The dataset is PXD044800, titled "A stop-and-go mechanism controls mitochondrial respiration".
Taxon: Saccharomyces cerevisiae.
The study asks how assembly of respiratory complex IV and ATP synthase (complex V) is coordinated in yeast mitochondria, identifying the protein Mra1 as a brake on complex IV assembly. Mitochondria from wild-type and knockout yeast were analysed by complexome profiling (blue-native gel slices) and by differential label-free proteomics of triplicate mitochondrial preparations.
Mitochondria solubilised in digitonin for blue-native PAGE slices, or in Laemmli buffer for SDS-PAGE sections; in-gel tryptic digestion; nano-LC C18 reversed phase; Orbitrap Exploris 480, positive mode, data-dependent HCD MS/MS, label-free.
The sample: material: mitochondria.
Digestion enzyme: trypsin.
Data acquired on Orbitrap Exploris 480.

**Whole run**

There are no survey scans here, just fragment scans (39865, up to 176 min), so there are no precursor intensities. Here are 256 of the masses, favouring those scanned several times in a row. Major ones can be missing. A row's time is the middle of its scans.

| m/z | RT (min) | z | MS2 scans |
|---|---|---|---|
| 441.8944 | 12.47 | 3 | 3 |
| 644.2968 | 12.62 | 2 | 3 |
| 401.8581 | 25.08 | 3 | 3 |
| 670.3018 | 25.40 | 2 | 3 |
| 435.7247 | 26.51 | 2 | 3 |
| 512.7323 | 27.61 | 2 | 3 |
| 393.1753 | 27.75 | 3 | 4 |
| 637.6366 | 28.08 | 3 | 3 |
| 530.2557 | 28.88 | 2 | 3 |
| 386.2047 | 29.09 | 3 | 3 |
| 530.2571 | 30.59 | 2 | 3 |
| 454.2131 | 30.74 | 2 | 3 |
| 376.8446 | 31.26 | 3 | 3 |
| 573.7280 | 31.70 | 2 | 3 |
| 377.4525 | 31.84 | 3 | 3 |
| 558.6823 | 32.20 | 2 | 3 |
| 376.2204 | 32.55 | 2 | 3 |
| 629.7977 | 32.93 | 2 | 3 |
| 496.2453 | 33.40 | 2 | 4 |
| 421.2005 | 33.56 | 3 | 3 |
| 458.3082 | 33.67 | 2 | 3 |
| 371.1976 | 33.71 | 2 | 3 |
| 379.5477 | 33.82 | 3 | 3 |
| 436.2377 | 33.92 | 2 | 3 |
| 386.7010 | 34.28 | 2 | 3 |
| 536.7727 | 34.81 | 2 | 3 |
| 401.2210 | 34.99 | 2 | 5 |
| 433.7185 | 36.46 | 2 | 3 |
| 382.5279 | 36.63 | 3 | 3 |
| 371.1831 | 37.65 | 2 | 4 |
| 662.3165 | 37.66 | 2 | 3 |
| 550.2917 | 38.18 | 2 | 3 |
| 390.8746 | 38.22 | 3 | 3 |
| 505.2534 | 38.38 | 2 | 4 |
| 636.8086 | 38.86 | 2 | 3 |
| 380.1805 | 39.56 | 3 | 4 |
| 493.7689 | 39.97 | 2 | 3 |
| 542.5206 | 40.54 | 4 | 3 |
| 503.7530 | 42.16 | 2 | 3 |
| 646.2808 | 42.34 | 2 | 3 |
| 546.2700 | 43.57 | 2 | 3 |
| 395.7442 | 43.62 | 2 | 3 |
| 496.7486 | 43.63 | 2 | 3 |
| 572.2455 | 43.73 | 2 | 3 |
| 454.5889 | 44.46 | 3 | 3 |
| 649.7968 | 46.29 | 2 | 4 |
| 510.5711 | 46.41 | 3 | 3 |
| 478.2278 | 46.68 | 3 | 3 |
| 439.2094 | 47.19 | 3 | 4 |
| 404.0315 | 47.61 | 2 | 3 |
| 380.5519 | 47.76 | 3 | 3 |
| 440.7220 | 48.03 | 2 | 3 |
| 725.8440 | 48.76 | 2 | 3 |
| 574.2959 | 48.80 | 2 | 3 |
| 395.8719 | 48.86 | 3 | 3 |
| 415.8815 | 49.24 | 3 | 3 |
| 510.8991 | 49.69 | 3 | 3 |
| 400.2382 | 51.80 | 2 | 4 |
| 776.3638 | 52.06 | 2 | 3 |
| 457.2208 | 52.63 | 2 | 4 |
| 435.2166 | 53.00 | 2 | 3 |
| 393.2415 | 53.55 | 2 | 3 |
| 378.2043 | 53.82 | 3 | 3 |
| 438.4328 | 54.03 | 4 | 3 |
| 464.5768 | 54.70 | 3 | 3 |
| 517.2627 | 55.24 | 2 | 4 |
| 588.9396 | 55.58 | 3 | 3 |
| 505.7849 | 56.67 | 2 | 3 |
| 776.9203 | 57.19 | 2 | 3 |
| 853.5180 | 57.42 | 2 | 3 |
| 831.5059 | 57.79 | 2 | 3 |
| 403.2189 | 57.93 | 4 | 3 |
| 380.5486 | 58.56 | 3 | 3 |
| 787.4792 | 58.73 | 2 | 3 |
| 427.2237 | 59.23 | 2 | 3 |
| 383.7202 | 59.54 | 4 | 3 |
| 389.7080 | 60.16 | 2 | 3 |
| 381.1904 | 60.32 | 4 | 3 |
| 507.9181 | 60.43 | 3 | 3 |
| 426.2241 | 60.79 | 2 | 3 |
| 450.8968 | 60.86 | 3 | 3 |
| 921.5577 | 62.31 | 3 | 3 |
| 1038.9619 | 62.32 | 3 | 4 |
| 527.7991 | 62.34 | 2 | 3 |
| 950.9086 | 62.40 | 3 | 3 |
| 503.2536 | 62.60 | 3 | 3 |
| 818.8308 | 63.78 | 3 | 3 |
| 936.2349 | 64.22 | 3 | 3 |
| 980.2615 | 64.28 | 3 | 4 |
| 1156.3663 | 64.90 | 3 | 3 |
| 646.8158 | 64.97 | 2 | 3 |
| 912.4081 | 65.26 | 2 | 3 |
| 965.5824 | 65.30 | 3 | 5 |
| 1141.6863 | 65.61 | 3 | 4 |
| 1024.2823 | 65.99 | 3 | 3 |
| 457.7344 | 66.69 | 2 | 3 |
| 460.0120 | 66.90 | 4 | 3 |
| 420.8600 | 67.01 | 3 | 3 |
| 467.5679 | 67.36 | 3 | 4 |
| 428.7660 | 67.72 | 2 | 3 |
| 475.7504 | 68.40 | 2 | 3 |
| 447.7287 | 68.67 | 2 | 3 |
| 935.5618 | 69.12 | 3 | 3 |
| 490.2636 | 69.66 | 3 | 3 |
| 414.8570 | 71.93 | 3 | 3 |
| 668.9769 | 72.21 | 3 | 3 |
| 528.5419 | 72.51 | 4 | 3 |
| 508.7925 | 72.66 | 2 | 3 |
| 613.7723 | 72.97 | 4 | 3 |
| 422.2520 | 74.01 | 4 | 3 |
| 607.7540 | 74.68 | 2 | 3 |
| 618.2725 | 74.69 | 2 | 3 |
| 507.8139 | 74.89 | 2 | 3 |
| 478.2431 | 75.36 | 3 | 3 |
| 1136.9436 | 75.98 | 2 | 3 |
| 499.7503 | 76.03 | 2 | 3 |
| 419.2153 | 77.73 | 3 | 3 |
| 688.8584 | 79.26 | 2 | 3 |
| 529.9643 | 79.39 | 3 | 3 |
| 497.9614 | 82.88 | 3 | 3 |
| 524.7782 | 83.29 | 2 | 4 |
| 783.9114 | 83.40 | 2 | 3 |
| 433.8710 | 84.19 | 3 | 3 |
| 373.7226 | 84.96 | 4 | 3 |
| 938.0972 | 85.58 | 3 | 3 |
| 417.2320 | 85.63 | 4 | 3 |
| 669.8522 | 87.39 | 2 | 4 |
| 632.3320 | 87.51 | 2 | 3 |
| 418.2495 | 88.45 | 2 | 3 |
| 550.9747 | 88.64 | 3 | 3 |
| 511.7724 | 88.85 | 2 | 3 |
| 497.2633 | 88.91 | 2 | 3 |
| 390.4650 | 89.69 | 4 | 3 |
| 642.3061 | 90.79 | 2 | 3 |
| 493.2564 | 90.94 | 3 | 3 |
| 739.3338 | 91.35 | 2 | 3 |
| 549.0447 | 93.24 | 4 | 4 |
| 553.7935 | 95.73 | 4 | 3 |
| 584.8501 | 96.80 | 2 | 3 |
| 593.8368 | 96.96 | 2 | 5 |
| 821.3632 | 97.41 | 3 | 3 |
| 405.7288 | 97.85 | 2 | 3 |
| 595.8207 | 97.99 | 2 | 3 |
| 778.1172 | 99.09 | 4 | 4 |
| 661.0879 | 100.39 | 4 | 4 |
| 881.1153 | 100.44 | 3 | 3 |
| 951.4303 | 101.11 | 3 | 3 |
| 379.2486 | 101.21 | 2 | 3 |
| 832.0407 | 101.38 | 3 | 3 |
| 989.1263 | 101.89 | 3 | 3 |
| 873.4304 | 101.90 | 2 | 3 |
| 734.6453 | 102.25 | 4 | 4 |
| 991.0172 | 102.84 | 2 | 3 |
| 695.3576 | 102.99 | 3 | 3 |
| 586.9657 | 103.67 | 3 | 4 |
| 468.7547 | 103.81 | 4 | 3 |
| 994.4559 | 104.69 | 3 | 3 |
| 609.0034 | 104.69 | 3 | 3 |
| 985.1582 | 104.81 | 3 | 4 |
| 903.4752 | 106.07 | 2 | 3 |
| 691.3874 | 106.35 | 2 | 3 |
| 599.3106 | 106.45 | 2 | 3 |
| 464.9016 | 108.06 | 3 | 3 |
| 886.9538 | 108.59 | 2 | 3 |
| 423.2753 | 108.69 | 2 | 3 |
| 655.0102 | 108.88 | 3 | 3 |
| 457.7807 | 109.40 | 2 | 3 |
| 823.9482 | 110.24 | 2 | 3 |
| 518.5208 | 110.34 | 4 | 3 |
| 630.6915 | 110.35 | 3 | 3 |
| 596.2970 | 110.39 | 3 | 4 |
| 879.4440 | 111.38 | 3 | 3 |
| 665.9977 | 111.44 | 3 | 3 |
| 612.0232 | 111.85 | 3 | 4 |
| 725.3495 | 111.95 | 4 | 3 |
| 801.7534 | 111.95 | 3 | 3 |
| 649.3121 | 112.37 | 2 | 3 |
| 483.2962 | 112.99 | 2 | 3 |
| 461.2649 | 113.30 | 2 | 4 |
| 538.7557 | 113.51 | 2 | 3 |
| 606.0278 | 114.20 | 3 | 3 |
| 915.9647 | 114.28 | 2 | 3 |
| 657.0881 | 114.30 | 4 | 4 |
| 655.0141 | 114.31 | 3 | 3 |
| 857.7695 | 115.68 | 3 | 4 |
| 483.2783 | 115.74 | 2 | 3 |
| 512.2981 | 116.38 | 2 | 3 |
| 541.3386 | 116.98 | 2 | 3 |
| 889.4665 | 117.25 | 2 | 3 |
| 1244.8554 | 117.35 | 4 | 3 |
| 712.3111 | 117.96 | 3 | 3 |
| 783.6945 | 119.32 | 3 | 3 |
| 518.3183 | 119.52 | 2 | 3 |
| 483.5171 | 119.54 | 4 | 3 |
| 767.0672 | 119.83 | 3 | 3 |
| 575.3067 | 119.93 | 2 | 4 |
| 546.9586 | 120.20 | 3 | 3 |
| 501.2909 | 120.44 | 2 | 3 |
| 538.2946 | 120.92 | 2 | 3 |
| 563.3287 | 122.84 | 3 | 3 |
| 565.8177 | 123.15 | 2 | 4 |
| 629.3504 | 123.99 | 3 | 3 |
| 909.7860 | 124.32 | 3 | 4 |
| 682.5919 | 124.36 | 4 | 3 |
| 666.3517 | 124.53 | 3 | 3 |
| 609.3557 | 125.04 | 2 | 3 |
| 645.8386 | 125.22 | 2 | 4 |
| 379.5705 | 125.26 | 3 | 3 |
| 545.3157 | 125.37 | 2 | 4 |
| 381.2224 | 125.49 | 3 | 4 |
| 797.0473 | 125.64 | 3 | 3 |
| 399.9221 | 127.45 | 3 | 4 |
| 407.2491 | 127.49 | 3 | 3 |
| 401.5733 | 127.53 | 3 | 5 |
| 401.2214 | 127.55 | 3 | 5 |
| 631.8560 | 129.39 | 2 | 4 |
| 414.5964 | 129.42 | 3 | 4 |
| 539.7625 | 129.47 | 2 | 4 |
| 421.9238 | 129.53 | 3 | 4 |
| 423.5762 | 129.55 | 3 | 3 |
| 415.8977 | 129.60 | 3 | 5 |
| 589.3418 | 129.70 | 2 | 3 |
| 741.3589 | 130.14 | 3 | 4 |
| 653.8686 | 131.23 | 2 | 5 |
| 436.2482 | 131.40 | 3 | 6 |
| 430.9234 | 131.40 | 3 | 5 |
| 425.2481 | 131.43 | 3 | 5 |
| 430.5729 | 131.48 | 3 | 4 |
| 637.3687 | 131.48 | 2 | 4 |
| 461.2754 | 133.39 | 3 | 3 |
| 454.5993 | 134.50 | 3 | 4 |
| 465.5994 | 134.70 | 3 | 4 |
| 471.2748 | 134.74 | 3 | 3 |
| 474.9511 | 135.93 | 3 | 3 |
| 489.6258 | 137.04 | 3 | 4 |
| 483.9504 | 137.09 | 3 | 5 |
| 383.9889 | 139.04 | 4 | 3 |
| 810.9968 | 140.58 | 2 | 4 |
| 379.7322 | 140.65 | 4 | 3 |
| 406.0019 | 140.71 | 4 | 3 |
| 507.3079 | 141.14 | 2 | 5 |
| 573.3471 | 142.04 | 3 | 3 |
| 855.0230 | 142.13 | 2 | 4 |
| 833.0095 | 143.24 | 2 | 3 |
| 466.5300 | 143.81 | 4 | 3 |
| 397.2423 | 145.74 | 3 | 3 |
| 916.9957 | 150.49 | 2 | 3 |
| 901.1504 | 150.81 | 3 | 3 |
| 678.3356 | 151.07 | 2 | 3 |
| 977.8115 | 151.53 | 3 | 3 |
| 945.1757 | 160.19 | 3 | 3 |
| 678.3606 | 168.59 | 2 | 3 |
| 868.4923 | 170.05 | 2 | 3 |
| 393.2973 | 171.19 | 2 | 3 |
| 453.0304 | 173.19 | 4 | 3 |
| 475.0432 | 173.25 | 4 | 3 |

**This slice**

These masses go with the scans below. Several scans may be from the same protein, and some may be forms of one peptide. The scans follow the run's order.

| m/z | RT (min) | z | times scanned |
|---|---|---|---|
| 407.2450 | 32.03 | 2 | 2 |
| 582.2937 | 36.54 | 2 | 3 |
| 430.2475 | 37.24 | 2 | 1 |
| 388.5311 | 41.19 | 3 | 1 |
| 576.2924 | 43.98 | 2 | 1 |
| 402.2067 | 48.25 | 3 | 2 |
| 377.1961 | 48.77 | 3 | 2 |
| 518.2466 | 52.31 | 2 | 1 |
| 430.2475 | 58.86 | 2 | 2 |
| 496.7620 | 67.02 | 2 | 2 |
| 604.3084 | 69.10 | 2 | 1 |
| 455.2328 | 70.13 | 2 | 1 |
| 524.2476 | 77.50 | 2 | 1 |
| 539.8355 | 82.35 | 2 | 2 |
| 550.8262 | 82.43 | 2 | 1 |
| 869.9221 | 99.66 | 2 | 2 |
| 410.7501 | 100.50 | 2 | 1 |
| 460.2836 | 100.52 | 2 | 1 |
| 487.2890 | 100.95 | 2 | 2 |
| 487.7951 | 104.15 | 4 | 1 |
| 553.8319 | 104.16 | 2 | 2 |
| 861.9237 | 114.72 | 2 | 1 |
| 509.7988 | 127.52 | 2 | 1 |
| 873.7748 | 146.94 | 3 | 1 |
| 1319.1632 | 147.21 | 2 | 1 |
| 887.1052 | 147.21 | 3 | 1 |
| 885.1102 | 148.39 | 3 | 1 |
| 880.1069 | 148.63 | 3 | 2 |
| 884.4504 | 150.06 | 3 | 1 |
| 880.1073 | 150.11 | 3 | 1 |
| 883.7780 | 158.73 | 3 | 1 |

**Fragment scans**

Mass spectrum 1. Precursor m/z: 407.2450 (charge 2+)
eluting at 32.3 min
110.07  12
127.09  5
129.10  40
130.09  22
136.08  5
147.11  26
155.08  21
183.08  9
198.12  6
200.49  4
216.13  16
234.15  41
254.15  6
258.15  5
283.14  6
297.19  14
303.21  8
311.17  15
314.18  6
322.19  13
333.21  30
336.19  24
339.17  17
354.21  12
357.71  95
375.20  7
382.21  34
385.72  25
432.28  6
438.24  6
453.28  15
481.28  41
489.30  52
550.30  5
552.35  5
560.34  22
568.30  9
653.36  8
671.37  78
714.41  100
Ion assignments:
y1 147.11
y2 234.15
y3 333.21
y4 432.28
y5 489.30
y6 560.34
y7++ 322.19
y8 714.41
y8++ 357.71
b3 254.15
b5 382.21
b6 481.28
y1-H2O 129.10
y1-NH3 130.09
y2-H2O 216.13
a5 354.21
a6 453.28
internal AT(-h2o)-CO 127.09
internal AT(-h2o) 155.08
internal AT(-h2o)AG 283.14
internal T(-h2o)AGV 311.17
Assignment: VAT(-h2o)AGVVSK
Posterior probability: 0.90

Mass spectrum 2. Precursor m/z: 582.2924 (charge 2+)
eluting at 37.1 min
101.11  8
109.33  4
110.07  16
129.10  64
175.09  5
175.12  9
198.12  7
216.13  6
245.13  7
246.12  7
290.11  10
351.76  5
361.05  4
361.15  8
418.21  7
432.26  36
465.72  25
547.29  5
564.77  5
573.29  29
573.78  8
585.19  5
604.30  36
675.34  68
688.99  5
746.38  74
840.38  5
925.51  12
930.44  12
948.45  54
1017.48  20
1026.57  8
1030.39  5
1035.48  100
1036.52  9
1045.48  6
Ion assignments:
y1 175.12
y4 432.26
y5 547.29
y6 604.30
y7 675.34
y8 746.38
y9 948.45
y10 1035.48
b2 216.13
b3 418.21
y2-NH3 245.13
y9-H2O 930.44
y9-H2O++ 465.72
y10-H2O 1017.48
b2-H2O 198.12
a1 101.11
parent-H2O++ 573.29
parent-NH3++ 573.78
internal SW(ox) 290.11
internal SW(ox)A 361.15
Assignment: KSW(ox)AAGDAVSR
Posterior probability: 0.90

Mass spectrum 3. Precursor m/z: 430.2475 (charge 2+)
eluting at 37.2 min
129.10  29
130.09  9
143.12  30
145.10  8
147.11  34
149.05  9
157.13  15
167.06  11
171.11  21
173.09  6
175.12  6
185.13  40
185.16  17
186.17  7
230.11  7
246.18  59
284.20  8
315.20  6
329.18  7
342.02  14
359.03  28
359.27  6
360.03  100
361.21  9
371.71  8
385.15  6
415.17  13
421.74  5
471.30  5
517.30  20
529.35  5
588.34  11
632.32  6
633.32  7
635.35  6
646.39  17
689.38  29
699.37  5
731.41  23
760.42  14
Ion assignments:
y1 147.11
y3 361.21
y5 517.30
y6 588.34
y7 689.38
y8 760.42
b2 171.11
y1-H2O 129.10
y1-NH3 130.09
y8-H2O++ 371.71
a2 143.12
parent-NH3++ 421.74
internal TAG 230.11
internal TAGV 329.18
Assignment: VATAGVVS(fo)K
Posterior probability: 0.85

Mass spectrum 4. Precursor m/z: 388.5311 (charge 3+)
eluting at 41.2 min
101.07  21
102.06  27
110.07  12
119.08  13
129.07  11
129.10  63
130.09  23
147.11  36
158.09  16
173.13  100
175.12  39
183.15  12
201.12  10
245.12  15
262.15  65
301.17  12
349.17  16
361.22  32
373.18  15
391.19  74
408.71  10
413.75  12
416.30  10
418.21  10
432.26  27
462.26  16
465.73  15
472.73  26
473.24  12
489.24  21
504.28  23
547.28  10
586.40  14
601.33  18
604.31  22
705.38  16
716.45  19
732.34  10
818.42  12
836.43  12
The same neutral mass as scan 2, in a different charge state, but 4 min later. The peaks in common include that scan's b3, y1, y4, y5 and y6.
Ion assignments:
y1 175.12
y2 262.15
y3 361.22
y4 432.26
y5 547.28
y6 604.31
b3 418.21
b4 489.24
b4++ 245.12
b7 732.34
y1-NH3 158.09
y9-H2O++ 465.73
Assignment: KSW(ox)AAGDAVSR
Posterior probability: 0.70

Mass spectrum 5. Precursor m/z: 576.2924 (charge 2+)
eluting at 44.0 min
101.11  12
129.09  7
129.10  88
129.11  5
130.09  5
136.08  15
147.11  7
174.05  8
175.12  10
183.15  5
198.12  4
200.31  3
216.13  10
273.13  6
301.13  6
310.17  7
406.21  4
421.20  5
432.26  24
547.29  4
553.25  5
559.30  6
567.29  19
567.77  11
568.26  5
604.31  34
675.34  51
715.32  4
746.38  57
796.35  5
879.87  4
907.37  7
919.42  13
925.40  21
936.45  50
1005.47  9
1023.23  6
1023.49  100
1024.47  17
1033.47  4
Against scan 2, this peptide measures about 12.00 Da lighter. Recurring here: that scan's b2, y1, y4, y5, y6, y7 and y8. Shifted by that mass: that scan's b3 to 406.21, y9 to 936.45, y10 to 1023.49.
Ion assignments:
y1 175.12
y4 432.26
y5 547.29
y6 604.31
y7 675.34
y8 746.38
y9 936.45
y10 1023.49
b2 216.13
b3 406.21
y9-NH3 919.42
y10-H2O 1005.47
b2-H2O 198.12
a1 101.11
parent-H2O++ 567.29
Imm-R 129.11
Assignment: KSW(kyn)AAGDAVSR
Posterior probability: 0.90

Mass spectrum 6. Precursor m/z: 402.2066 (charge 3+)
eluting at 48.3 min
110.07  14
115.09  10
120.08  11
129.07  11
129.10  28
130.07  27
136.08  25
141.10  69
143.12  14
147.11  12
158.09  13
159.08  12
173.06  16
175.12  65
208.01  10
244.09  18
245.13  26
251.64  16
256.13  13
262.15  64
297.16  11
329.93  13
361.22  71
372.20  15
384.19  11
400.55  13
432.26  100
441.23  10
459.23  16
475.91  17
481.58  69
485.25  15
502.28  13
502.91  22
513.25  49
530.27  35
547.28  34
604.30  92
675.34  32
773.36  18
Ion assignments:
y1 175.12
y2 262.15
y3 361.22
y4 432.26
y5 547.28
y6 604.30
y7 675.34
b3 459.23
b4 530.27
b7 773.36
y1-NH3 158.09
y2-NH3 245.13
b2-NH3 256.13
b3-H2O 441.23
b4-NH3 513.25
a4 502.28
internal AG 129.07
internal GD 173.06
internal AGD 244.09
Assignment: (cam)-KSWAAGDAVSR
Posterior probability: 0.40
Lower-ranked matches: K(cam)SWAAGDAVSR 0.30
The fragments leave the site open.

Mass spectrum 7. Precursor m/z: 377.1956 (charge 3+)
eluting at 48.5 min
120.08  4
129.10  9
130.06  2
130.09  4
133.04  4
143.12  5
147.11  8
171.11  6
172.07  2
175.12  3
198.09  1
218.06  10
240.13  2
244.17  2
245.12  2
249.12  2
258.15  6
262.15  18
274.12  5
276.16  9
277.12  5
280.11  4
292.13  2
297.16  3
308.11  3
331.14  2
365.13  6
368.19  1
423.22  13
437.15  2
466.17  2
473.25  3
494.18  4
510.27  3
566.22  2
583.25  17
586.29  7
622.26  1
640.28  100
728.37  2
Ion assignments:
y1 175.12
y2 262.15
y6 586.29
y8 728.37
b4 473.25
y2-NH3 245.12
Assignment: KSWAAGD(-h2o)AVSR
Posterior probability: 0.35

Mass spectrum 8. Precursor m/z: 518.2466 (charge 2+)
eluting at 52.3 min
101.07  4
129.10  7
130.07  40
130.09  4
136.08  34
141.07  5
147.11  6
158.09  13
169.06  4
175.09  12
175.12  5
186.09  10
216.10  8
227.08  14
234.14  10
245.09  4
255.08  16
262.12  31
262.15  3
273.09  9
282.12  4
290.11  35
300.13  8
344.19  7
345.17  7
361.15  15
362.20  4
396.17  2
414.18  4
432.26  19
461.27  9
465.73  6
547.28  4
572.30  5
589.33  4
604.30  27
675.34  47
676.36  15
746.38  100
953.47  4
Relative to scan 2, the neutral mass is about 128.09 Da lighter. Shared peaks include scan 2's y1, y4, y5, y6, y7 and y8.
Ion assignments:
y1 175.12
y4 432.26
y5 547.28
y6 604.30
y7 675.34
y8 746.38
b2 290.11
b3 361.15
y1-NH3 158.09
y3-NH3 344.19
y9-H2O++ 465.73
a2 262.12
Assignment: SW(ox)AAGDAVSR
Posterior probability: 0.75

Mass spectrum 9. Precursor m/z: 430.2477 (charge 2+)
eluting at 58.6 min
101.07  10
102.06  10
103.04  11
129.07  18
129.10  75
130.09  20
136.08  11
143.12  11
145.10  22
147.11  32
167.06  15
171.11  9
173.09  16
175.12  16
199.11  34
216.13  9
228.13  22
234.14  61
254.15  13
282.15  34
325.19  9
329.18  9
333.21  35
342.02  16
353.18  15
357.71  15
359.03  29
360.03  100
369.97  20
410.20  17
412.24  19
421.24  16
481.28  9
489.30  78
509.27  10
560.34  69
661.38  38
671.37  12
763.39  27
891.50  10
Relative to scan 1, this peptide measures about 46.01 Da heavier. The peaks in common include scan 1's y1, y2, y3, y5 and y6.
Ion assignments:
y1 147.11
y2 234.14
y3 333.21
y5 489.30
y6 560.34
y7 661.38
b2 199.11
y1-H2O 129.10
y1-NH3 130.09
y2-H2O 216.13
y8-H2O++ 357.71
b3-H2O 282.15
b4-H2O 353.18
b5-H2O 410.20
b6-H2O 509.27
a2 171.11
parent-H2O++ 421.24
internal AG-CO 101.07
internal AG 129.07
internal AT-CO 145.10
internal AT 173.09
internal AGV 228.13
internal TAGV 329.18
Assignment: (fo)-VATAGVVSK
Posterior probability: 0.85

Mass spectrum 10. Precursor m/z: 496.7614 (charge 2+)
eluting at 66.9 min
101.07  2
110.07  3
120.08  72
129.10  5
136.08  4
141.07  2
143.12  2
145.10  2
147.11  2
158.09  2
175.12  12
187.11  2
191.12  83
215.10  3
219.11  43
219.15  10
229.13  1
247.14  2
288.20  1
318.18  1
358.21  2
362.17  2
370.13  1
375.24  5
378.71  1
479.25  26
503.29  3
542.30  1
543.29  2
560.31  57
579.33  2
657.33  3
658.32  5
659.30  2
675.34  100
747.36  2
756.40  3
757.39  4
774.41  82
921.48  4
Ion assignments:
y1 175.12
y2 288.20
y3 375.24
y4 503.29
y5 560.31
y6 675.34
y7 774.41
y8 921.48
b2 219.11
b3 318.18
y1-NH3 158.09
y3-NH3 358.21
y5-H2O 542.30
y5-NH3 543.29
y6-H2O 657.33
y6-NH3 658.32
y7-H2O 756.40
y7-NH3 757.39
a2 191.12
internal VD-CO 187.11
internal VD 215.10
internal FV-CO 219.15
internal FV 247.14
internal FVD 362.17
Imm-Q 101.07
Imm-F 120.08
Assignment: AFVDGQSLR
Posterior probability: 0.99

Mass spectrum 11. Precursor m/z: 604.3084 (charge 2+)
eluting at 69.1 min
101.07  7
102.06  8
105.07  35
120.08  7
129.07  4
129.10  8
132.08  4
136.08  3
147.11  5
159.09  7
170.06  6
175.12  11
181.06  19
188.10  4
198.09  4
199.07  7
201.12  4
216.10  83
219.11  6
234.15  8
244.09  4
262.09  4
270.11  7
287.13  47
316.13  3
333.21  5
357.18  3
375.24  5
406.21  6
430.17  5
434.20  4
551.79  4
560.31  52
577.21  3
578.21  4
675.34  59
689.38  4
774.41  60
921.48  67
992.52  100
Against scan 10, the neutral mass is about 215.09 Da heavier. The peaks in common include scan 10's y1, y3, y5, y6, y7 and y8. Moved by the same mass: that scan's b2 to 434.20 (b4 here).
Ion assignments:
y1 175.12
y3 375.24
y5 560.31
y6 675.34
y7 774.41
y8 921.48
y9 992.52
b2 216.10
b3 287.13
b4 434.20
y10-H2O++ 551.79
b2-H2O 198.09
b2-NH3 199.07
b3-NH3 270.11
a2 188.10
a4 406.21
internal SL 201.12
internal AF 219.11
Imm-Q 101.07
Imm-F 120.08
Assignment: SQAFVDGQSLR
Posterior probability: 0.99

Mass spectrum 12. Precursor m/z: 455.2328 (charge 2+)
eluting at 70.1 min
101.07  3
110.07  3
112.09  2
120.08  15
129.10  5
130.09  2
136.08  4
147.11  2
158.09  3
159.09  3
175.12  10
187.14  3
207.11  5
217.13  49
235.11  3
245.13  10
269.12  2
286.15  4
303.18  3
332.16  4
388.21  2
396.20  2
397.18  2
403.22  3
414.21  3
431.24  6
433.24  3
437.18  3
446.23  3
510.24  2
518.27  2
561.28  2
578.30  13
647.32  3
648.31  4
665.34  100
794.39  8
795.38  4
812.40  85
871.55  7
Ion assignments:
y1 175.12
y2 303.18
y3 431.24
y4 578.30
y5 665.34
y6 812.40
b2 245.13
b3 332.16
y1-NH3 158.09
y2-NH3 286.15
y3-NH3 414.21
y4-NH3 561.28
y5-H2O 647.32
y5-NH3 648.31
y6-H2O 794.39
y6-NH3 795.38
a2 217.13
internal FS-CO 207.11
internal FS 235.11
internal FSFQ 510.24
Imm-Q 101.07
Imm-R-NH3 112.09
Imm-F 120.08
Assignment: PFSFQQR
Posterior probability: 0.99

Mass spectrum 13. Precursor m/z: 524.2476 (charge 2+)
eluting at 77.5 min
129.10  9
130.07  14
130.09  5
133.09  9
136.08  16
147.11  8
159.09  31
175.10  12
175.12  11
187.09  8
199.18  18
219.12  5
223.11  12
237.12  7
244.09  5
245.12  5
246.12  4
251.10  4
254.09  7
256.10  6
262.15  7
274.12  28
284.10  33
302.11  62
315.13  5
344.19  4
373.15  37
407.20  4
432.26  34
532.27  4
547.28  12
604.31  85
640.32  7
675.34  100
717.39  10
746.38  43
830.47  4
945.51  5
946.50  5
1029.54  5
Compared with scan 5, the neutral mass is about 104.09 Da lighter. Shared peaks include that scan's y1, y4, y5, y6, y7 and y8. Shifted by that mass: scan 5's b3 to 302.11 (b2 here).
Ion assignments:
y1 175.12
y2 262.15
y4 432.26
y5 547.28
y6 604.31
y7 675.34
y8 746.38
b2 302.11
b3 373.15
y2-NH3 245.12
y3-NH3 344.19
b2-H2O 284.10
a2 274.12
internal AGD 244.09
internal AAGD 315.13
Imm-W 159.09
Assignment: (fo)-SWAAGDAVSR
Posterior probability: 0.85

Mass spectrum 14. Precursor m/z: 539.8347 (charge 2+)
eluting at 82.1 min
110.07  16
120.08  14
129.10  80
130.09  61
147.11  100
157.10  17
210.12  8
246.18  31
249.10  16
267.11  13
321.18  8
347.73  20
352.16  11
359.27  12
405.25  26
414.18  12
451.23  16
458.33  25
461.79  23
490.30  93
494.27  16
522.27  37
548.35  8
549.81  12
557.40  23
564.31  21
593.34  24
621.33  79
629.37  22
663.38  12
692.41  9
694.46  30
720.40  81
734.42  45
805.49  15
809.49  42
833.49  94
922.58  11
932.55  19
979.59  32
Ion assignments:
y1 147.11
y2 246.18
y3 359.27
y4 458.33
y5 557.40
y6 694.46
y6++ 347.73
y7 809.49
y7++ 405.25
y8 922.58
y8++ 461.79
y9 979.59
y9++ 490.30
b2 157.10
b5 522.27
b6 621.33
b7 720.40
b8 833.49
b9 932.55
y1-NH3 130.09
a2 129.10
a5 494.27
a6 593.34
a7 692.41
a8 805.49
internal DHV 352.16
internal DHVV 451.23
Imm-H 110.07
Assignment: VGLDHVVLVK
Posterior probability: 0.99

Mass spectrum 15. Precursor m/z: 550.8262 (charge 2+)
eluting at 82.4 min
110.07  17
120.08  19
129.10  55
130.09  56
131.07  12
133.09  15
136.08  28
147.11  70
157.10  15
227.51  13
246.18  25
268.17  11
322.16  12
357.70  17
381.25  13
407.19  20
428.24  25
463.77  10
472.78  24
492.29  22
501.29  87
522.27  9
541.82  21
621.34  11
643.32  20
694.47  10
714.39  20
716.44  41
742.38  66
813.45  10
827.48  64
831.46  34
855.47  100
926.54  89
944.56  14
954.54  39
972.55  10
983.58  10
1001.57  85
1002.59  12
Against scan 14, the neutral mass is about 21.98 Da heavier. The peaks in common include that scan's b2, y1, y2 and y6. Shifted by that mass: scan 14's b6 to 643.32, b7 to 742.38, b8 to 855.47, b9 to 954.54, y7 to 831.46.
Ion assignments:
y1 147.11
y2 246.18
y6 694.47
y7 831.46
y8 944.56
y8++ 472.78
y9 1001.57
y9++ 501.29
b2 157.10
b4 407.19
b6 643.32
b6++ 322.16
b7 742.38
b8 855.47
b8++ 428.24
b9 954.54
y1-NH3 130.09
y7-H2O 813.45
y8-H2O 926.54
y8-H2O++ 463.77
y9-H2O 983.58
y9-H2O++ 492.29
a2 129.10
a7 714.39
a8 827.48
parent-H2O++ 541.82
Imm-H 110.07
Assignment: VGLDHVVLVK + a sodium ion in place of a proton (+21.982 Da) (site open)
Posterior probability: 0.90

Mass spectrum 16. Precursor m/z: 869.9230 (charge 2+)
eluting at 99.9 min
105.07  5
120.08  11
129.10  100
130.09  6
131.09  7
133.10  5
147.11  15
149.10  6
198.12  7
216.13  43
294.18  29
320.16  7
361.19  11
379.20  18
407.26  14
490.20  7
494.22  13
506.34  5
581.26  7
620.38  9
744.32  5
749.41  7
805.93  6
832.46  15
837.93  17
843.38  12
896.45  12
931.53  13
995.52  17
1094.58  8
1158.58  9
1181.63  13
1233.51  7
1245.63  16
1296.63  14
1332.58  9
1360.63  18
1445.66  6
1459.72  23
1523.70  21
Ion assignments:
y1 147.11
y2 294.18
y3 407.26
y4 506.34
y5 620.38
y6 749.41
y7 896.45
y8 995.52
y9 1158.58
y10 1245.63
y11 1360.63
y12 1523.70
b2 216.13
b3 379.20
b4 494.22
b5 581.26
b6 744.32
b7 843.38
b10 1233.51
b11 1332.58
b12 1445.66
y1-H2O 129.10
y1-NH3 130.09
y8-CH4SO 931.53
y9-CH4SO 1094.58
y10-CH4SO 1181.63
y12-CH4SO 1459.72
b2-H2O 198.12
b3-H2O 361.19
parent-CH4SO++ 837.93
internal VM(ox)EN 490.20
Imm-F 120.08
Assignment: SKYDSYVM(ox)ENVLFK
Posterior probability: 0.99

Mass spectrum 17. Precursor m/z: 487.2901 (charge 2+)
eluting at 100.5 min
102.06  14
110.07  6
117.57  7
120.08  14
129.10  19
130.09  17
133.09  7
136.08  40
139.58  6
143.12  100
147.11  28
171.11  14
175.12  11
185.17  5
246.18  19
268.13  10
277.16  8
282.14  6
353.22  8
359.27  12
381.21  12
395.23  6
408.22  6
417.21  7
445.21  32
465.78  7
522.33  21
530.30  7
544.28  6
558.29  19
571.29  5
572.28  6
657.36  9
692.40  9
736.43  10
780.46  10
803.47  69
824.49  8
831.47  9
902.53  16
Ion assignments:
y1 147.11
y2 246.18
y3 359.27
y4 522.33
y7 803.47
y8 902.53
b2 171.11
b3 268.13
b4 381.21
y1-H2O 129.10
y1-NH3 130.09
a2 143.12
internal YL 277.16
internal N(-nh3)LA 282.14
internal N(-nh3)LAY 445.21
Imm-Y 136.08
Assignment: AVN(-nh3)LAYLVK
Posterior probability: 0.75

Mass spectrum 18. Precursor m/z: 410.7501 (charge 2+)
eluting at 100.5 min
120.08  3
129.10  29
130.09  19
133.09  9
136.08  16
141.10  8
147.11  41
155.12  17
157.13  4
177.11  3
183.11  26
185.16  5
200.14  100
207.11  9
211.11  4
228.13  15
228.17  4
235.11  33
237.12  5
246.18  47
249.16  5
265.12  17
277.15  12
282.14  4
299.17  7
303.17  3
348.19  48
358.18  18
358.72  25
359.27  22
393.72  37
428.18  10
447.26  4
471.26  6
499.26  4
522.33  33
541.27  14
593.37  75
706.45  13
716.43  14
Ion assignments:
y1 147.11
y2 246.18
y3 359.27
y4 522.33
y5 593.37
y6 706.45
b2 228.13
b3 299.17
y1-H2O 129.10
y1-NH3 130.09
y2-H2O 228.17
b2-NH3 211.11
b3-NH3 282.14
a2 200.14
internal AY-CO 207.11
internal AY 235.11
internal YL-CO 249.16
internal YL 277.15
internal LAY 348.19
internal AYLV 447.26
Imm-Y 136.08
Assignment: NLAYLVK
Posterior probability: 0.99

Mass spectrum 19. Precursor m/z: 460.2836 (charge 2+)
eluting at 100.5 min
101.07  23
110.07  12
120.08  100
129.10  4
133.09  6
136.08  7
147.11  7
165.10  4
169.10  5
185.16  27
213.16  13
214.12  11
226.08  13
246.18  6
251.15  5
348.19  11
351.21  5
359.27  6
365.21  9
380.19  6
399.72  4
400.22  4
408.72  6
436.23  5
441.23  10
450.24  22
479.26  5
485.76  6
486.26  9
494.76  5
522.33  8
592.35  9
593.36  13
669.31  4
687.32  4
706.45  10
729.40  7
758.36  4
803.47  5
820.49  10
Compared with scan 18, this peptide measures about 99.07 Da heavier. The peaks in common include scan 18's y1, y2, y3, y4, y5 and y6.
Ion assignments:
y1 147.11
y2 246.18
y3 359.27
y4 522.33
y5 593.36
y6 706.45
y7 820.49
b2 214.12
y1-H2O 129.10
y7-NH3 803.47
Imm-Y 136.08
Assignment: VNLAYLVK
Posterior probability: 0.99

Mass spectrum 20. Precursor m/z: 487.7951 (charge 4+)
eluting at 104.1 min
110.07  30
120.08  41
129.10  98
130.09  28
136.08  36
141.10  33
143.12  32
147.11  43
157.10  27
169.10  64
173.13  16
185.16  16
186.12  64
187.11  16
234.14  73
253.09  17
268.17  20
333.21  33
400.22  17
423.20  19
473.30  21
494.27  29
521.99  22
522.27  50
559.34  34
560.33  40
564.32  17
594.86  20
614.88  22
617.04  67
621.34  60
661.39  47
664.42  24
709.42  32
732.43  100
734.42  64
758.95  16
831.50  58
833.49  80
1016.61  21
Relative to scan 14, the neutral mass is about 869.50 Da heavier. The peaks in common include scan 14's b2, b5, b6, b8 and y1.
Ion assignments:
y1 147.11
y2 234.14
y3 333.21
y6 560.33
y7 661.39
y8 732.43
y9 831.50
y10 1016.61
y12++ 614.88
y13++ 664.42
y15+++ 521.99
y18+++ 617.04
b2 157.10
b5 522.27
b6 621.34
b8 833.49
b10++ 559.34
b15++ 758.95
y1-NH3 130.09
a2 129.10
a5 494.27
internal VS-H2O 169.10
internal VS 187.11
internal DH 253.09
internal GLDH 423.20
Imm-H 110.07
Assignment: VGLDHVVLVK(cam)VATAGVVSK
Posterior probability: 0.90

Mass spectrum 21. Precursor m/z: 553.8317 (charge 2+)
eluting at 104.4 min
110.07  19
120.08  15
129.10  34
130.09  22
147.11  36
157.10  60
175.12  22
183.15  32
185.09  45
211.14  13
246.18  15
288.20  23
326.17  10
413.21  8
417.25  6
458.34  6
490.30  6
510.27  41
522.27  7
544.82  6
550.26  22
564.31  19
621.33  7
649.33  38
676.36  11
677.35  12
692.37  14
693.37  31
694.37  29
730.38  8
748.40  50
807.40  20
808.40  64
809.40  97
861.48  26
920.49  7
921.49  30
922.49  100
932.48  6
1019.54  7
Against scan 14, the neutral mass is about 27.99 Da heavier. Recurring here: scan 14's y1, y2, y4 and y9++. Moved by the same mass: that scan's b2 to 185.09, b5 to 550.26, b6 to 649.33, b7 to 748.40, b8 to 861.48.
Ion assignments:
y1 147.11
y2 246.18
y4 458.34
y9++ 490.30
b2 185.09
b4 413.21
b5 550.26
b6 649.33
b7 748.40
b8 861.48
y1-H2O 129.10
y1-NH3 130.09
a2 157.10
a5 522.27
a6 621.33
Imm-H 110.07
Assignment: (fo)-VGLDHVVLVK
Posterior probability: 0.85

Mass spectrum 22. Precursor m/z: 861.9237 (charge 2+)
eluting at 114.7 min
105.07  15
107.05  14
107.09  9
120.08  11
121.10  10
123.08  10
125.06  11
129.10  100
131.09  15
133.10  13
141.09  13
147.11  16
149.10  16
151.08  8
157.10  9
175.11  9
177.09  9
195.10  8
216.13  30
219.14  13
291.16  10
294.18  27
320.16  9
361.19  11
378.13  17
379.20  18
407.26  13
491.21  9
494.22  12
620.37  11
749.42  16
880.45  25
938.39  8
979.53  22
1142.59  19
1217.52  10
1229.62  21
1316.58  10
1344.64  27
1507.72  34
Against scan 16, the neutral mass is about 16.00 Da lighter. Shared peaks include that scan's b2, b3, b4, y1, y2, y3, y5 and y6. Shifted by that mass: scan 16's b10 to 1217.52, b11 to 1316.58, y7 to 880.45, y8 to 979.53, y9 to 1142.59.
Ion assignments:
y1 147.11
y2 294.18
y3 407.26
y5 620.37
y6 749.42
y7 880.45
y8 979.53
y9 1142.59
y10 1229.62
y11 1344.64
y12 1507.72
b2 216.13
b3 379.20
b4 494.22
b10 1217.52
b11 1316.58
y1-H2O 129.10
b3-H2O 361.19
Imm-F 120.08
Assignment: SKYDSYVMENVLFK
Posterior probability: 0.99

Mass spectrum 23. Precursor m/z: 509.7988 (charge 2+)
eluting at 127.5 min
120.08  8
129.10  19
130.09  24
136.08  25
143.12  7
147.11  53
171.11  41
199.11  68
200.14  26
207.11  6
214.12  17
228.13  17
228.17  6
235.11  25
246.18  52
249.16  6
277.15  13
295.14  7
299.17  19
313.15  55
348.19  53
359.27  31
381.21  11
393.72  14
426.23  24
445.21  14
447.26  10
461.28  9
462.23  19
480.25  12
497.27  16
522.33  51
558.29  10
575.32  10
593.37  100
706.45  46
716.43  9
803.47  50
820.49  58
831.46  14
Compared with scan 19, this peptide measures about 99.03 Da heavier. Recurring here: that scan's y1, y2, y3, y4, y5, y6 and y7. Shifted by that mass: that scan's b2 to 313.15 (b3 here).
Ion assignments:
y1 147.11
y2 246.18
y3 359.27
y4 522.33
y5 593.37
y6 706.45
y7 820.49
b2 199.11
b3 313.15
b4 426.23
b5 497.27
y1-H2O 129.10
y1-NH3 130.09
y2-H2O 228.17
y7-NH3 803.47
b3-H2O 295.14
b5-NH3 480.25
a2 171.11
internal NL-CO 200.14
internal AY-CO 207.11
internal VN 214.12
internal NL 228.13
internal AY 235.11
internal YL-CO 249.16
internal YL 277.15
internal NLA 299.17
internal LAY 348.19
internal AYLV 447.26
internal LAYL 461.28
internal NLAY 462.23
Imm-Y 136.08
Assignment: (fo)-AVNLAYLVK
Posterior probability: 0.90

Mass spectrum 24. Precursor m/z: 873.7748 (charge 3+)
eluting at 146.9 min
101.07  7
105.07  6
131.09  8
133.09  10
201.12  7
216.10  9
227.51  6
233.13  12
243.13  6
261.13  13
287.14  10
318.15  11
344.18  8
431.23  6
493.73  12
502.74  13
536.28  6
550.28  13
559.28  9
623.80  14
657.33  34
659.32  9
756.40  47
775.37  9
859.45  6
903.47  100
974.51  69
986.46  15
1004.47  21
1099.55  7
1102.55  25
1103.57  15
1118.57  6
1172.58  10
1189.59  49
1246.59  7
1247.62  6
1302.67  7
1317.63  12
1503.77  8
Ion assignments:
y6 657.33
y7 756.40
y8 903.47
y9 974.51
y10 1102.55
y11 1189.59
y12 1302.67
b2 261.13
b3 318.15
b4 431.23
b7 775.37
b9 1004.47
b11 1246.59
b12 1317.63
y11-NH3 1172.58
b9-H2O 986.46
b10-H2O 1099.55
a2 233.13
internal LS 201.12
internal SQ 216.10
internal IE 243.13
internal SQA 287.14
internal TIE 344.18
Imm-Q 101.07
Assignment: M(ox)LGLSQEQTIEALSQAFVD(-h2o)GQSLR
Posterior probability: 0.60
Lower-ranked matches: M(ox)LGLSQEQTIEALSQAFVDGQS(-h2o)LR 0.25
The fragments leave the site open.

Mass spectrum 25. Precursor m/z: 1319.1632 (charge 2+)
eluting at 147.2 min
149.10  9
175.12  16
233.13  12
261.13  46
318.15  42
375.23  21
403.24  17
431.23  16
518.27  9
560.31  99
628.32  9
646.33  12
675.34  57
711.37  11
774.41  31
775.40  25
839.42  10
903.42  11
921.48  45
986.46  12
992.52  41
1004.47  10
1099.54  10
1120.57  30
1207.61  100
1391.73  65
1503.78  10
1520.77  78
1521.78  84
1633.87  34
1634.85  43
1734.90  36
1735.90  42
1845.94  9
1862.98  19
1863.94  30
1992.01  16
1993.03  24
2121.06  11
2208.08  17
Against scan 11, the neutral mass is about 1429.71 Da heavier. The peaks in common include that scan's y1, y3, y5, y6, y7, y8 and y9.
Ion assignments:
y1 175.12
y3 375.23
y5 560.31
y6 675.34
y7 774.41
y8 921.48
y9 992.52
y10 1120.57
y11 1207.61
y13 1391.73
y14 1520.77
y15 1633.87
y16 1734.90
y17 1862.98
y18 1992.01
b2 261.13
b3 318.15
b4 431.23
b5 518.27
b6 646.33
b8 903.42
b9 1004.47
b6-H2O 628.32
b7-CH4SO 711.37
b9-H2O 986.46
b10-H2O 1099.54
a2 233.13
a4 403.24
y14 iso1 1521.78
y16 iso1 1735.90
y18 iso1 1993.03
Assignment: M(ox)LGLSQEQTIEALSQAFVDGQSLR
Posterior probability: 0.99

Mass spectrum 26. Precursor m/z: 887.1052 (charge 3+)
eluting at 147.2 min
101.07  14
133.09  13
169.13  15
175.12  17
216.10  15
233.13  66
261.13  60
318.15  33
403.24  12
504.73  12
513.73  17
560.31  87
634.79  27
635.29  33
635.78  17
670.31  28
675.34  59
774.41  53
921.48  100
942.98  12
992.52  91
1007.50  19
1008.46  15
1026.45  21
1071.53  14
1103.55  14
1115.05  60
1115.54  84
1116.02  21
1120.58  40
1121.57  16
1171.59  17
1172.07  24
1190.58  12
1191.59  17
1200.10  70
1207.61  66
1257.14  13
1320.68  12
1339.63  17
Relative to scan 25, this peptide measures about 21.98 Da heavier. Recurring here: scan 25's y1, y5, y6, y7, y8, y9, y10 and y11. Moved by the same mass: scan 25's b9 to 1026.45.
Ion assignments:
y1 175.12
y5 560.31
y6 675.34
y7 774.41
y8 921.48
y9 992.52
y10 1120.58
y11 1207.61
y12 1320.68
y18++ 1007.50
y19++ 1071.53
y20++ 1115.05
y21++ 1171.59
y22++ 1200.10
b2 261.13
b3 318.15
b9 1026.45
b12 1339.63
y10-NH3 1103.55
y11-NH3 1190.58
y22-NH3++ 1191.59
b9-H2O 1008.46
a2 233.13
internal SQ 216.10
Imm-Q 101.07
Assignment: M(ox)LGLSQEQTIEALSQAFVDGQSLR plus a sodium ion in place of a proton (+21.982 Da), site not determined
Posterior probability: 0.90

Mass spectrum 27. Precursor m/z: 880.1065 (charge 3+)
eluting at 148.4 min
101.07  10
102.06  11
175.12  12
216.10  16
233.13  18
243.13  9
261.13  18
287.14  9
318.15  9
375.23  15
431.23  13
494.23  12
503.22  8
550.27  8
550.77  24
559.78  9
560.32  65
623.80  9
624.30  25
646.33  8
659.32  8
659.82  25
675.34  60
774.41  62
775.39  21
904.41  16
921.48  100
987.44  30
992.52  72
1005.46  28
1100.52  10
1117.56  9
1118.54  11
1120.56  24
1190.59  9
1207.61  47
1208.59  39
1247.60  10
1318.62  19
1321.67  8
Against scan 25, this peptide measures about 0.99 Da heavier. Recurring here: scan 25's y3, y5, y6, y7, y8, y9, y10 and y11. Moved by the same mass: scan 25's b8 to 904.41, b9 to 1005.46.
Ion assignments:
y1 175.12
y3 375.23
y5 560.32
y6 675.34
y7 774.41
y8 921.48
y9 992.52
y10 1120.56
y11 1207.61
b2 261.13
b3 318.15
b4 431.23
b6 646.33
b8 904.41
b9 1005.46
b10 1118.54
b11 1247.60
b12 1318.62
y11-NH3 1190.59
b9-H2O 987.44
b10-H2O 1100.52
a2 233.13
internal SQ 216.10
internal IE 243.13
internal SQA 287.14
Imm-Q 101.07
Imm-E 102.06
Assignment: M(ox)LGLSQEQ(deam)TIEALSQAFVDGQSLR
Posterior probability: 0.75
Lower-ranked matches: M(ox)LGLSQ(deam)EQTIEALSQAFVDGQSLR 0.25
The fragments leave the site open.

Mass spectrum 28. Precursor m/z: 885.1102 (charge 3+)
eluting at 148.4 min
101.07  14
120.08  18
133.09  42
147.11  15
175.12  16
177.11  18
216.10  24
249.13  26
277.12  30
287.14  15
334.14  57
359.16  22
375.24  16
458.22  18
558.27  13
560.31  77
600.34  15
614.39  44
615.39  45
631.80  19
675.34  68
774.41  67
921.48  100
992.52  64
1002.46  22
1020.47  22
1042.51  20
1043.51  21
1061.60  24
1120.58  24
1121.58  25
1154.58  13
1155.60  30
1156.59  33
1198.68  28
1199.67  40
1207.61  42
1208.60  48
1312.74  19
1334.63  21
Compared with scan 25, the neutral mass is about 16.00 Da heavier. Shared peaks include that scan's y3, y5, y6, y7, y8, y9, y10 and y11. Shifted by that mass: scan 25's b2 to 277.12, b3 to 334.14, b9 to 1020.47.
Ion assignments:
y1 175.12
y3 375.24
y5 560.31
y6 675.34
y7 774.41
y8 921.48
y9 992.52
y10 1120.58
y11 1207.61
b2 277.12
b3 334.14
b9 1020.47
b9-H2O 1002.46
a2 249.13
internal SQ 216.10
internal EQT 359.16
internal LSQE 458.22
Imm-Q 101.07
Imm-F 120.08
y10 iso1 1121.58
Assignment: M(diox)LGLSQEQTIEALSQAFVDGQSLR
Posterior probability: 0.85

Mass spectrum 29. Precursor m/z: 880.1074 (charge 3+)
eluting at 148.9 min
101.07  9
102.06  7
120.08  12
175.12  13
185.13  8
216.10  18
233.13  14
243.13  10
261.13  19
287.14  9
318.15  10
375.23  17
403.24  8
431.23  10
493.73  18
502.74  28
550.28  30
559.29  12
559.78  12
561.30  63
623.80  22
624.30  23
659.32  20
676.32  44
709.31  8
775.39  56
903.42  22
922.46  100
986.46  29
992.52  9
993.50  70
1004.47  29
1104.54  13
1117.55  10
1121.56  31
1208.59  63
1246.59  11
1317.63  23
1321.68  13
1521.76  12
Compared with scan 25, this peptide measures about 0.99 Da heavier. Shared peaks include scan 25's b2, b3, b4, b8, b9, y1 and y3. Moved by the same mass: that scan's y5 to 561.30, y6 to 676.32, y7 to 775.39, y8 to 922.46, y9 to 993.50.
Ion assignments:
y1 175.12
y3 375.23
y5 561.30
y6 676.32
y7 775.39
y8 922.46
y9 993.50
y10 1121.56
y11 1208.59
y12 1321.68
y14 1521.76
y20++ 1104.54
b2 261.13
b3 318.15
b4 431.23
b8 903.42
b9 1004.47
b10 1117.55
b11 1246.59
b12 1317.63
b9-H2O 986.46
a2 233.13
internal SQ 216.10
internal IE 243.13
internal SQA 287.14
Imm-Q 101.07
Imm-E 102.06
Imm-F 120.08
Assignment: M(ox)LGLSQEQTIEALSQAFVDGQ(deam)SLR
Posterior probability: 0.95

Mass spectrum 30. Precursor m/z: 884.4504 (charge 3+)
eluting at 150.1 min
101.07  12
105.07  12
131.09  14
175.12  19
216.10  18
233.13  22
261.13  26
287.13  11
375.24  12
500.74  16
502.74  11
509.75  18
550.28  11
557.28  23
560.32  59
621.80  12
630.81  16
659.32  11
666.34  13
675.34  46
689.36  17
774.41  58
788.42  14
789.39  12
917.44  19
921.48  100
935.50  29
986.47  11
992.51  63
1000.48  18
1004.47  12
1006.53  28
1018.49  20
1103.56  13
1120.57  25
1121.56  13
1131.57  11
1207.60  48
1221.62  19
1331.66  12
Relative to scan 25, this peptide measures about 14.02 Da heavier. The peaks in common include scan 25's y3, y5, y6, y7, y8, y9, y10 and y11. Shifted by that mass: scan 25's b8 to 917.44, b9 to 1018.49.
Ion assignments:
y1 175.12
y3 375.24
y5 560.32
y6 675.34
y7 774.41
y8 921.48
y9 992.51
y10 1120.57
y11 1207.60
b2 261.13
b8 917.44
b9 1018.49
b10 1131.57
b12 1331.66
y10-NH3 1103.56
b9-H2O 1000.48
a2 233.13
internal SQ 216.10
internal SQA 287.13
Imm-Q 101.07
Assignment: M(ox)LGLSQE(me)QTIEALSQAFVDGQSLR
Posterior probability: 0.80

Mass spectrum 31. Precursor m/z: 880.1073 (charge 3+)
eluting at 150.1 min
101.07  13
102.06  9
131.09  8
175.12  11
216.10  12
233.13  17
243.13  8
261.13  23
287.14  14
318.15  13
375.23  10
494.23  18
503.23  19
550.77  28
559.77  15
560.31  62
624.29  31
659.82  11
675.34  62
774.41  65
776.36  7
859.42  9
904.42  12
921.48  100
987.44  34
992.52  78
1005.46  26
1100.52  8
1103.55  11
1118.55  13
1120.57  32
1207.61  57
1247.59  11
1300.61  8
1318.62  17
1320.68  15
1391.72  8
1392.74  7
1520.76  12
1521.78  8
The same precursor as scan 29. A modification may sit on another residue here, which would move the fragments between the two sites. The peaks in common include that scan's b2, b3, y1 and y3.
Ion assignments:
y1 175.12
y3 375.23
y5 560.31
y6 675.34
y7 774.41
y8 921.48
y9 992.52
y10 1120.57
y11 1207.61
y12 1320.68
y13 1391.72
y14 1520.76
b2 261.13
b3 318.15
b7 776.36
b8 904.42
b9 1005.46
b10 1118.55
b11 1247.59
b12 1318.62
y10-NH3 1103.55
b9-H2O 987.44
b10-H2O 1100.52
b12-H2O 1300.61
a2 233.13
internal SQ 216.10
internal IE 243.13
internal SQA 287.14
Imm-Q 101.07
Imm-E 102.06
Assignment: M(ox)LGLSQ(deam)EQTIEALSQAFVDGQSLR
Posterior probability: 0.85
Lower-ranked matches: M(ox)LGLSQEQ(deam)TIEALSQAFVDGQSLR 0.10
The fragments leave the site open.

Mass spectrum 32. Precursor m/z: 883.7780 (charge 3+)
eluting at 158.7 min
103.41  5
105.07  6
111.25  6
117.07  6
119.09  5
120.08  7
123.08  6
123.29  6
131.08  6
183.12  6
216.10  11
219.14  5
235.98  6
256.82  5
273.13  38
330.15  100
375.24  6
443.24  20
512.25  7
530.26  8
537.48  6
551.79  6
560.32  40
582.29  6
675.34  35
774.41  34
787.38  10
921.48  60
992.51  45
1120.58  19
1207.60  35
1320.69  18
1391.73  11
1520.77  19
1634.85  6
Relative to scan 28, this peptide measures about 4.00 Da lighter. The peaks in common include that scan's y3, y5, y6, y7, y8, y9, y10 and y11. Moved by the same mass: scan 28's b2 to 273.13, b3 to 330.15.
Ion assignments:
y3 375.24
y5 560.32
y6 675.34
y7 774.41
y8 921.48
y9 992.51
y10 1120.58
y11 1207.60
y12 1320.69
y13 1391.73
y14 1520.77
b2 273.13
b3 330.15
b4 443.24
b5 530.26
b7 787.38
y10-H2O++ 551.79
b5-H2O 512.25
internal SQ 216.10
Imm-F 120.08
Assignment: (fo)-MLGLSQEQTIEALSQAFVDGQSLR
Posterior probability: 0.90

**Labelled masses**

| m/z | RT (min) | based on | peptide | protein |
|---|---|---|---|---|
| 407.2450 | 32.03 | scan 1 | VAT(-h2o)AGVVSK | PDH1 |
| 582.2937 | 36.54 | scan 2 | KSW(ox)AAGDAVSR | PDH1 |
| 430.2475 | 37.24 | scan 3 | VATAGVVS(fo)K | PDH1 |
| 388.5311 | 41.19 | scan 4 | KSW(ox)AAGDAVSR (uncertain) | PDH1, if the peptide is right |
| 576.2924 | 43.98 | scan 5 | KSW(kyn)AAGDAVSR | PDH1 |
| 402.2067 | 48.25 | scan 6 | (cam)-KSWAAGDAVSR (only a guess) | PDH1, if the peptide is right |
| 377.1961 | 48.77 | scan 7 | KSWAAGD(-h2o)AVSR (only a guess) | PDH1, if the peptide is right |
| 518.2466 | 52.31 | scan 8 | SW(ox)AAGDAVSR (uncertain) | PDH1, if the peptide is right |
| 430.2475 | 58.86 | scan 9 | (fo)-VATAGVVSK | PDH1 |
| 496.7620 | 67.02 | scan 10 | AFVDGQSLR | PDH1 |
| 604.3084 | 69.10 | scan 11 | SQAFVDGQSLR | PDH1 |
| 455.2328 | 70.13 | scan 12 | PFSFQQR | PDH1 |
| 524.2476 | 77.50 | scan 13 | (fo)-SWAAGDAVSR | PDH1 |
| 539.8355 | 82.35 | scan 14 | VGLDHVVLVK | PDH1 |
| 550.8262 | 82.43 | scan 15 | VGLDHVVLVK plus a sodium ion in place of a proton (+21.982 Da), site not determined | PDH1 |
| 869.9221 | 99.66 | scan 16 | SKYDSYVM(ox)ENVLFK | PDH1 |
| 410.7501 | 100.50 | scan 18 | NLAYLVK | PDH1 |
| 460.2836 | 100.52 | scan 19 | VNLAYLVK | PDH1 |
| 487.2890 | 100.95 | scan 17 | AVN(-nh3)LAYLVK (uncertain) | PDH1, if the peptide is right |
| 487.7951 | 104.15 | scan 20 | VGLDHVVLVK(cam)VATAGVVSK | PDH1 |
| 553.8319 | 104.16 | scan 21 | (fo)-VGLDHVVLVK | PDH1 |
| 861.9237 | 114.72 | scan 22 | SKYDSYVMENVLFK | PDH1 |
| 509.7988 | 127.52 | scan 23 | (fo)-AVNLAYLVK | PDH1 |
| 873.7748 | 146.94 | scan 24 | M(ox)LGLSQEQTIEALSQAFVD(-h2o)GQSLR (site uncertain) | PDH1 |
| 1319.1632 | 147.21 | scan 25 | M(ox)LGLSQEQTIEALSQAFVDGQSLR | PDH1 |
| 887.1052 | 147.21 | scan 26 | M(ox)LGLSQEQTIEALSQAFVDGQSLR + a sodium ion in place of a proton (+21.982 Da) (site open) | PDH1 |
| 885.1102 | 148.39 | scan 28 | M(diox)LGLSQEQTIEALSQAFVDGQSLR | PDH1 |
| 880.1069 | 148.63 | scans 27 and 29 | M(ox)LGLSQEQTIEALSQAFVDGQ(deam)SLR | PDH1 |
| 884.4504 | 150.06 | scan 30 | M(ox)LGLSQE(me)QTIEALSQAFVDGQSLR (uncertain) | PDH1, if the peptide is right |
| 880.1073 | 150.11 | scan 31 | M(ox)LGLSQ(deam)EQTIEALSQAFVDGQSLR (site uncertain) | PDH1 |
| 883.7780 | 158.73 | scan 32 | (fo)-MLGLSQEQTIEALSQAFVDGQSLR | PDH1 |

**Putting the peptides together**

- Scans 1, 2, 3, 5, 9, 10, 11, 12, 13, 14, 15, 16, 18, 19, 20, 21, 22, 23, 24, 25, 26, 27, 28, 29, 31 and 32: 13 peptides of Probable 2-methylcitrate dehydratase (PDH1, Q12428). These scans cover residues 195-237, 249-268 and 295-315 of its 516 residues. Scans 4, 6, 7, 8, 17 and 30 may belong here too.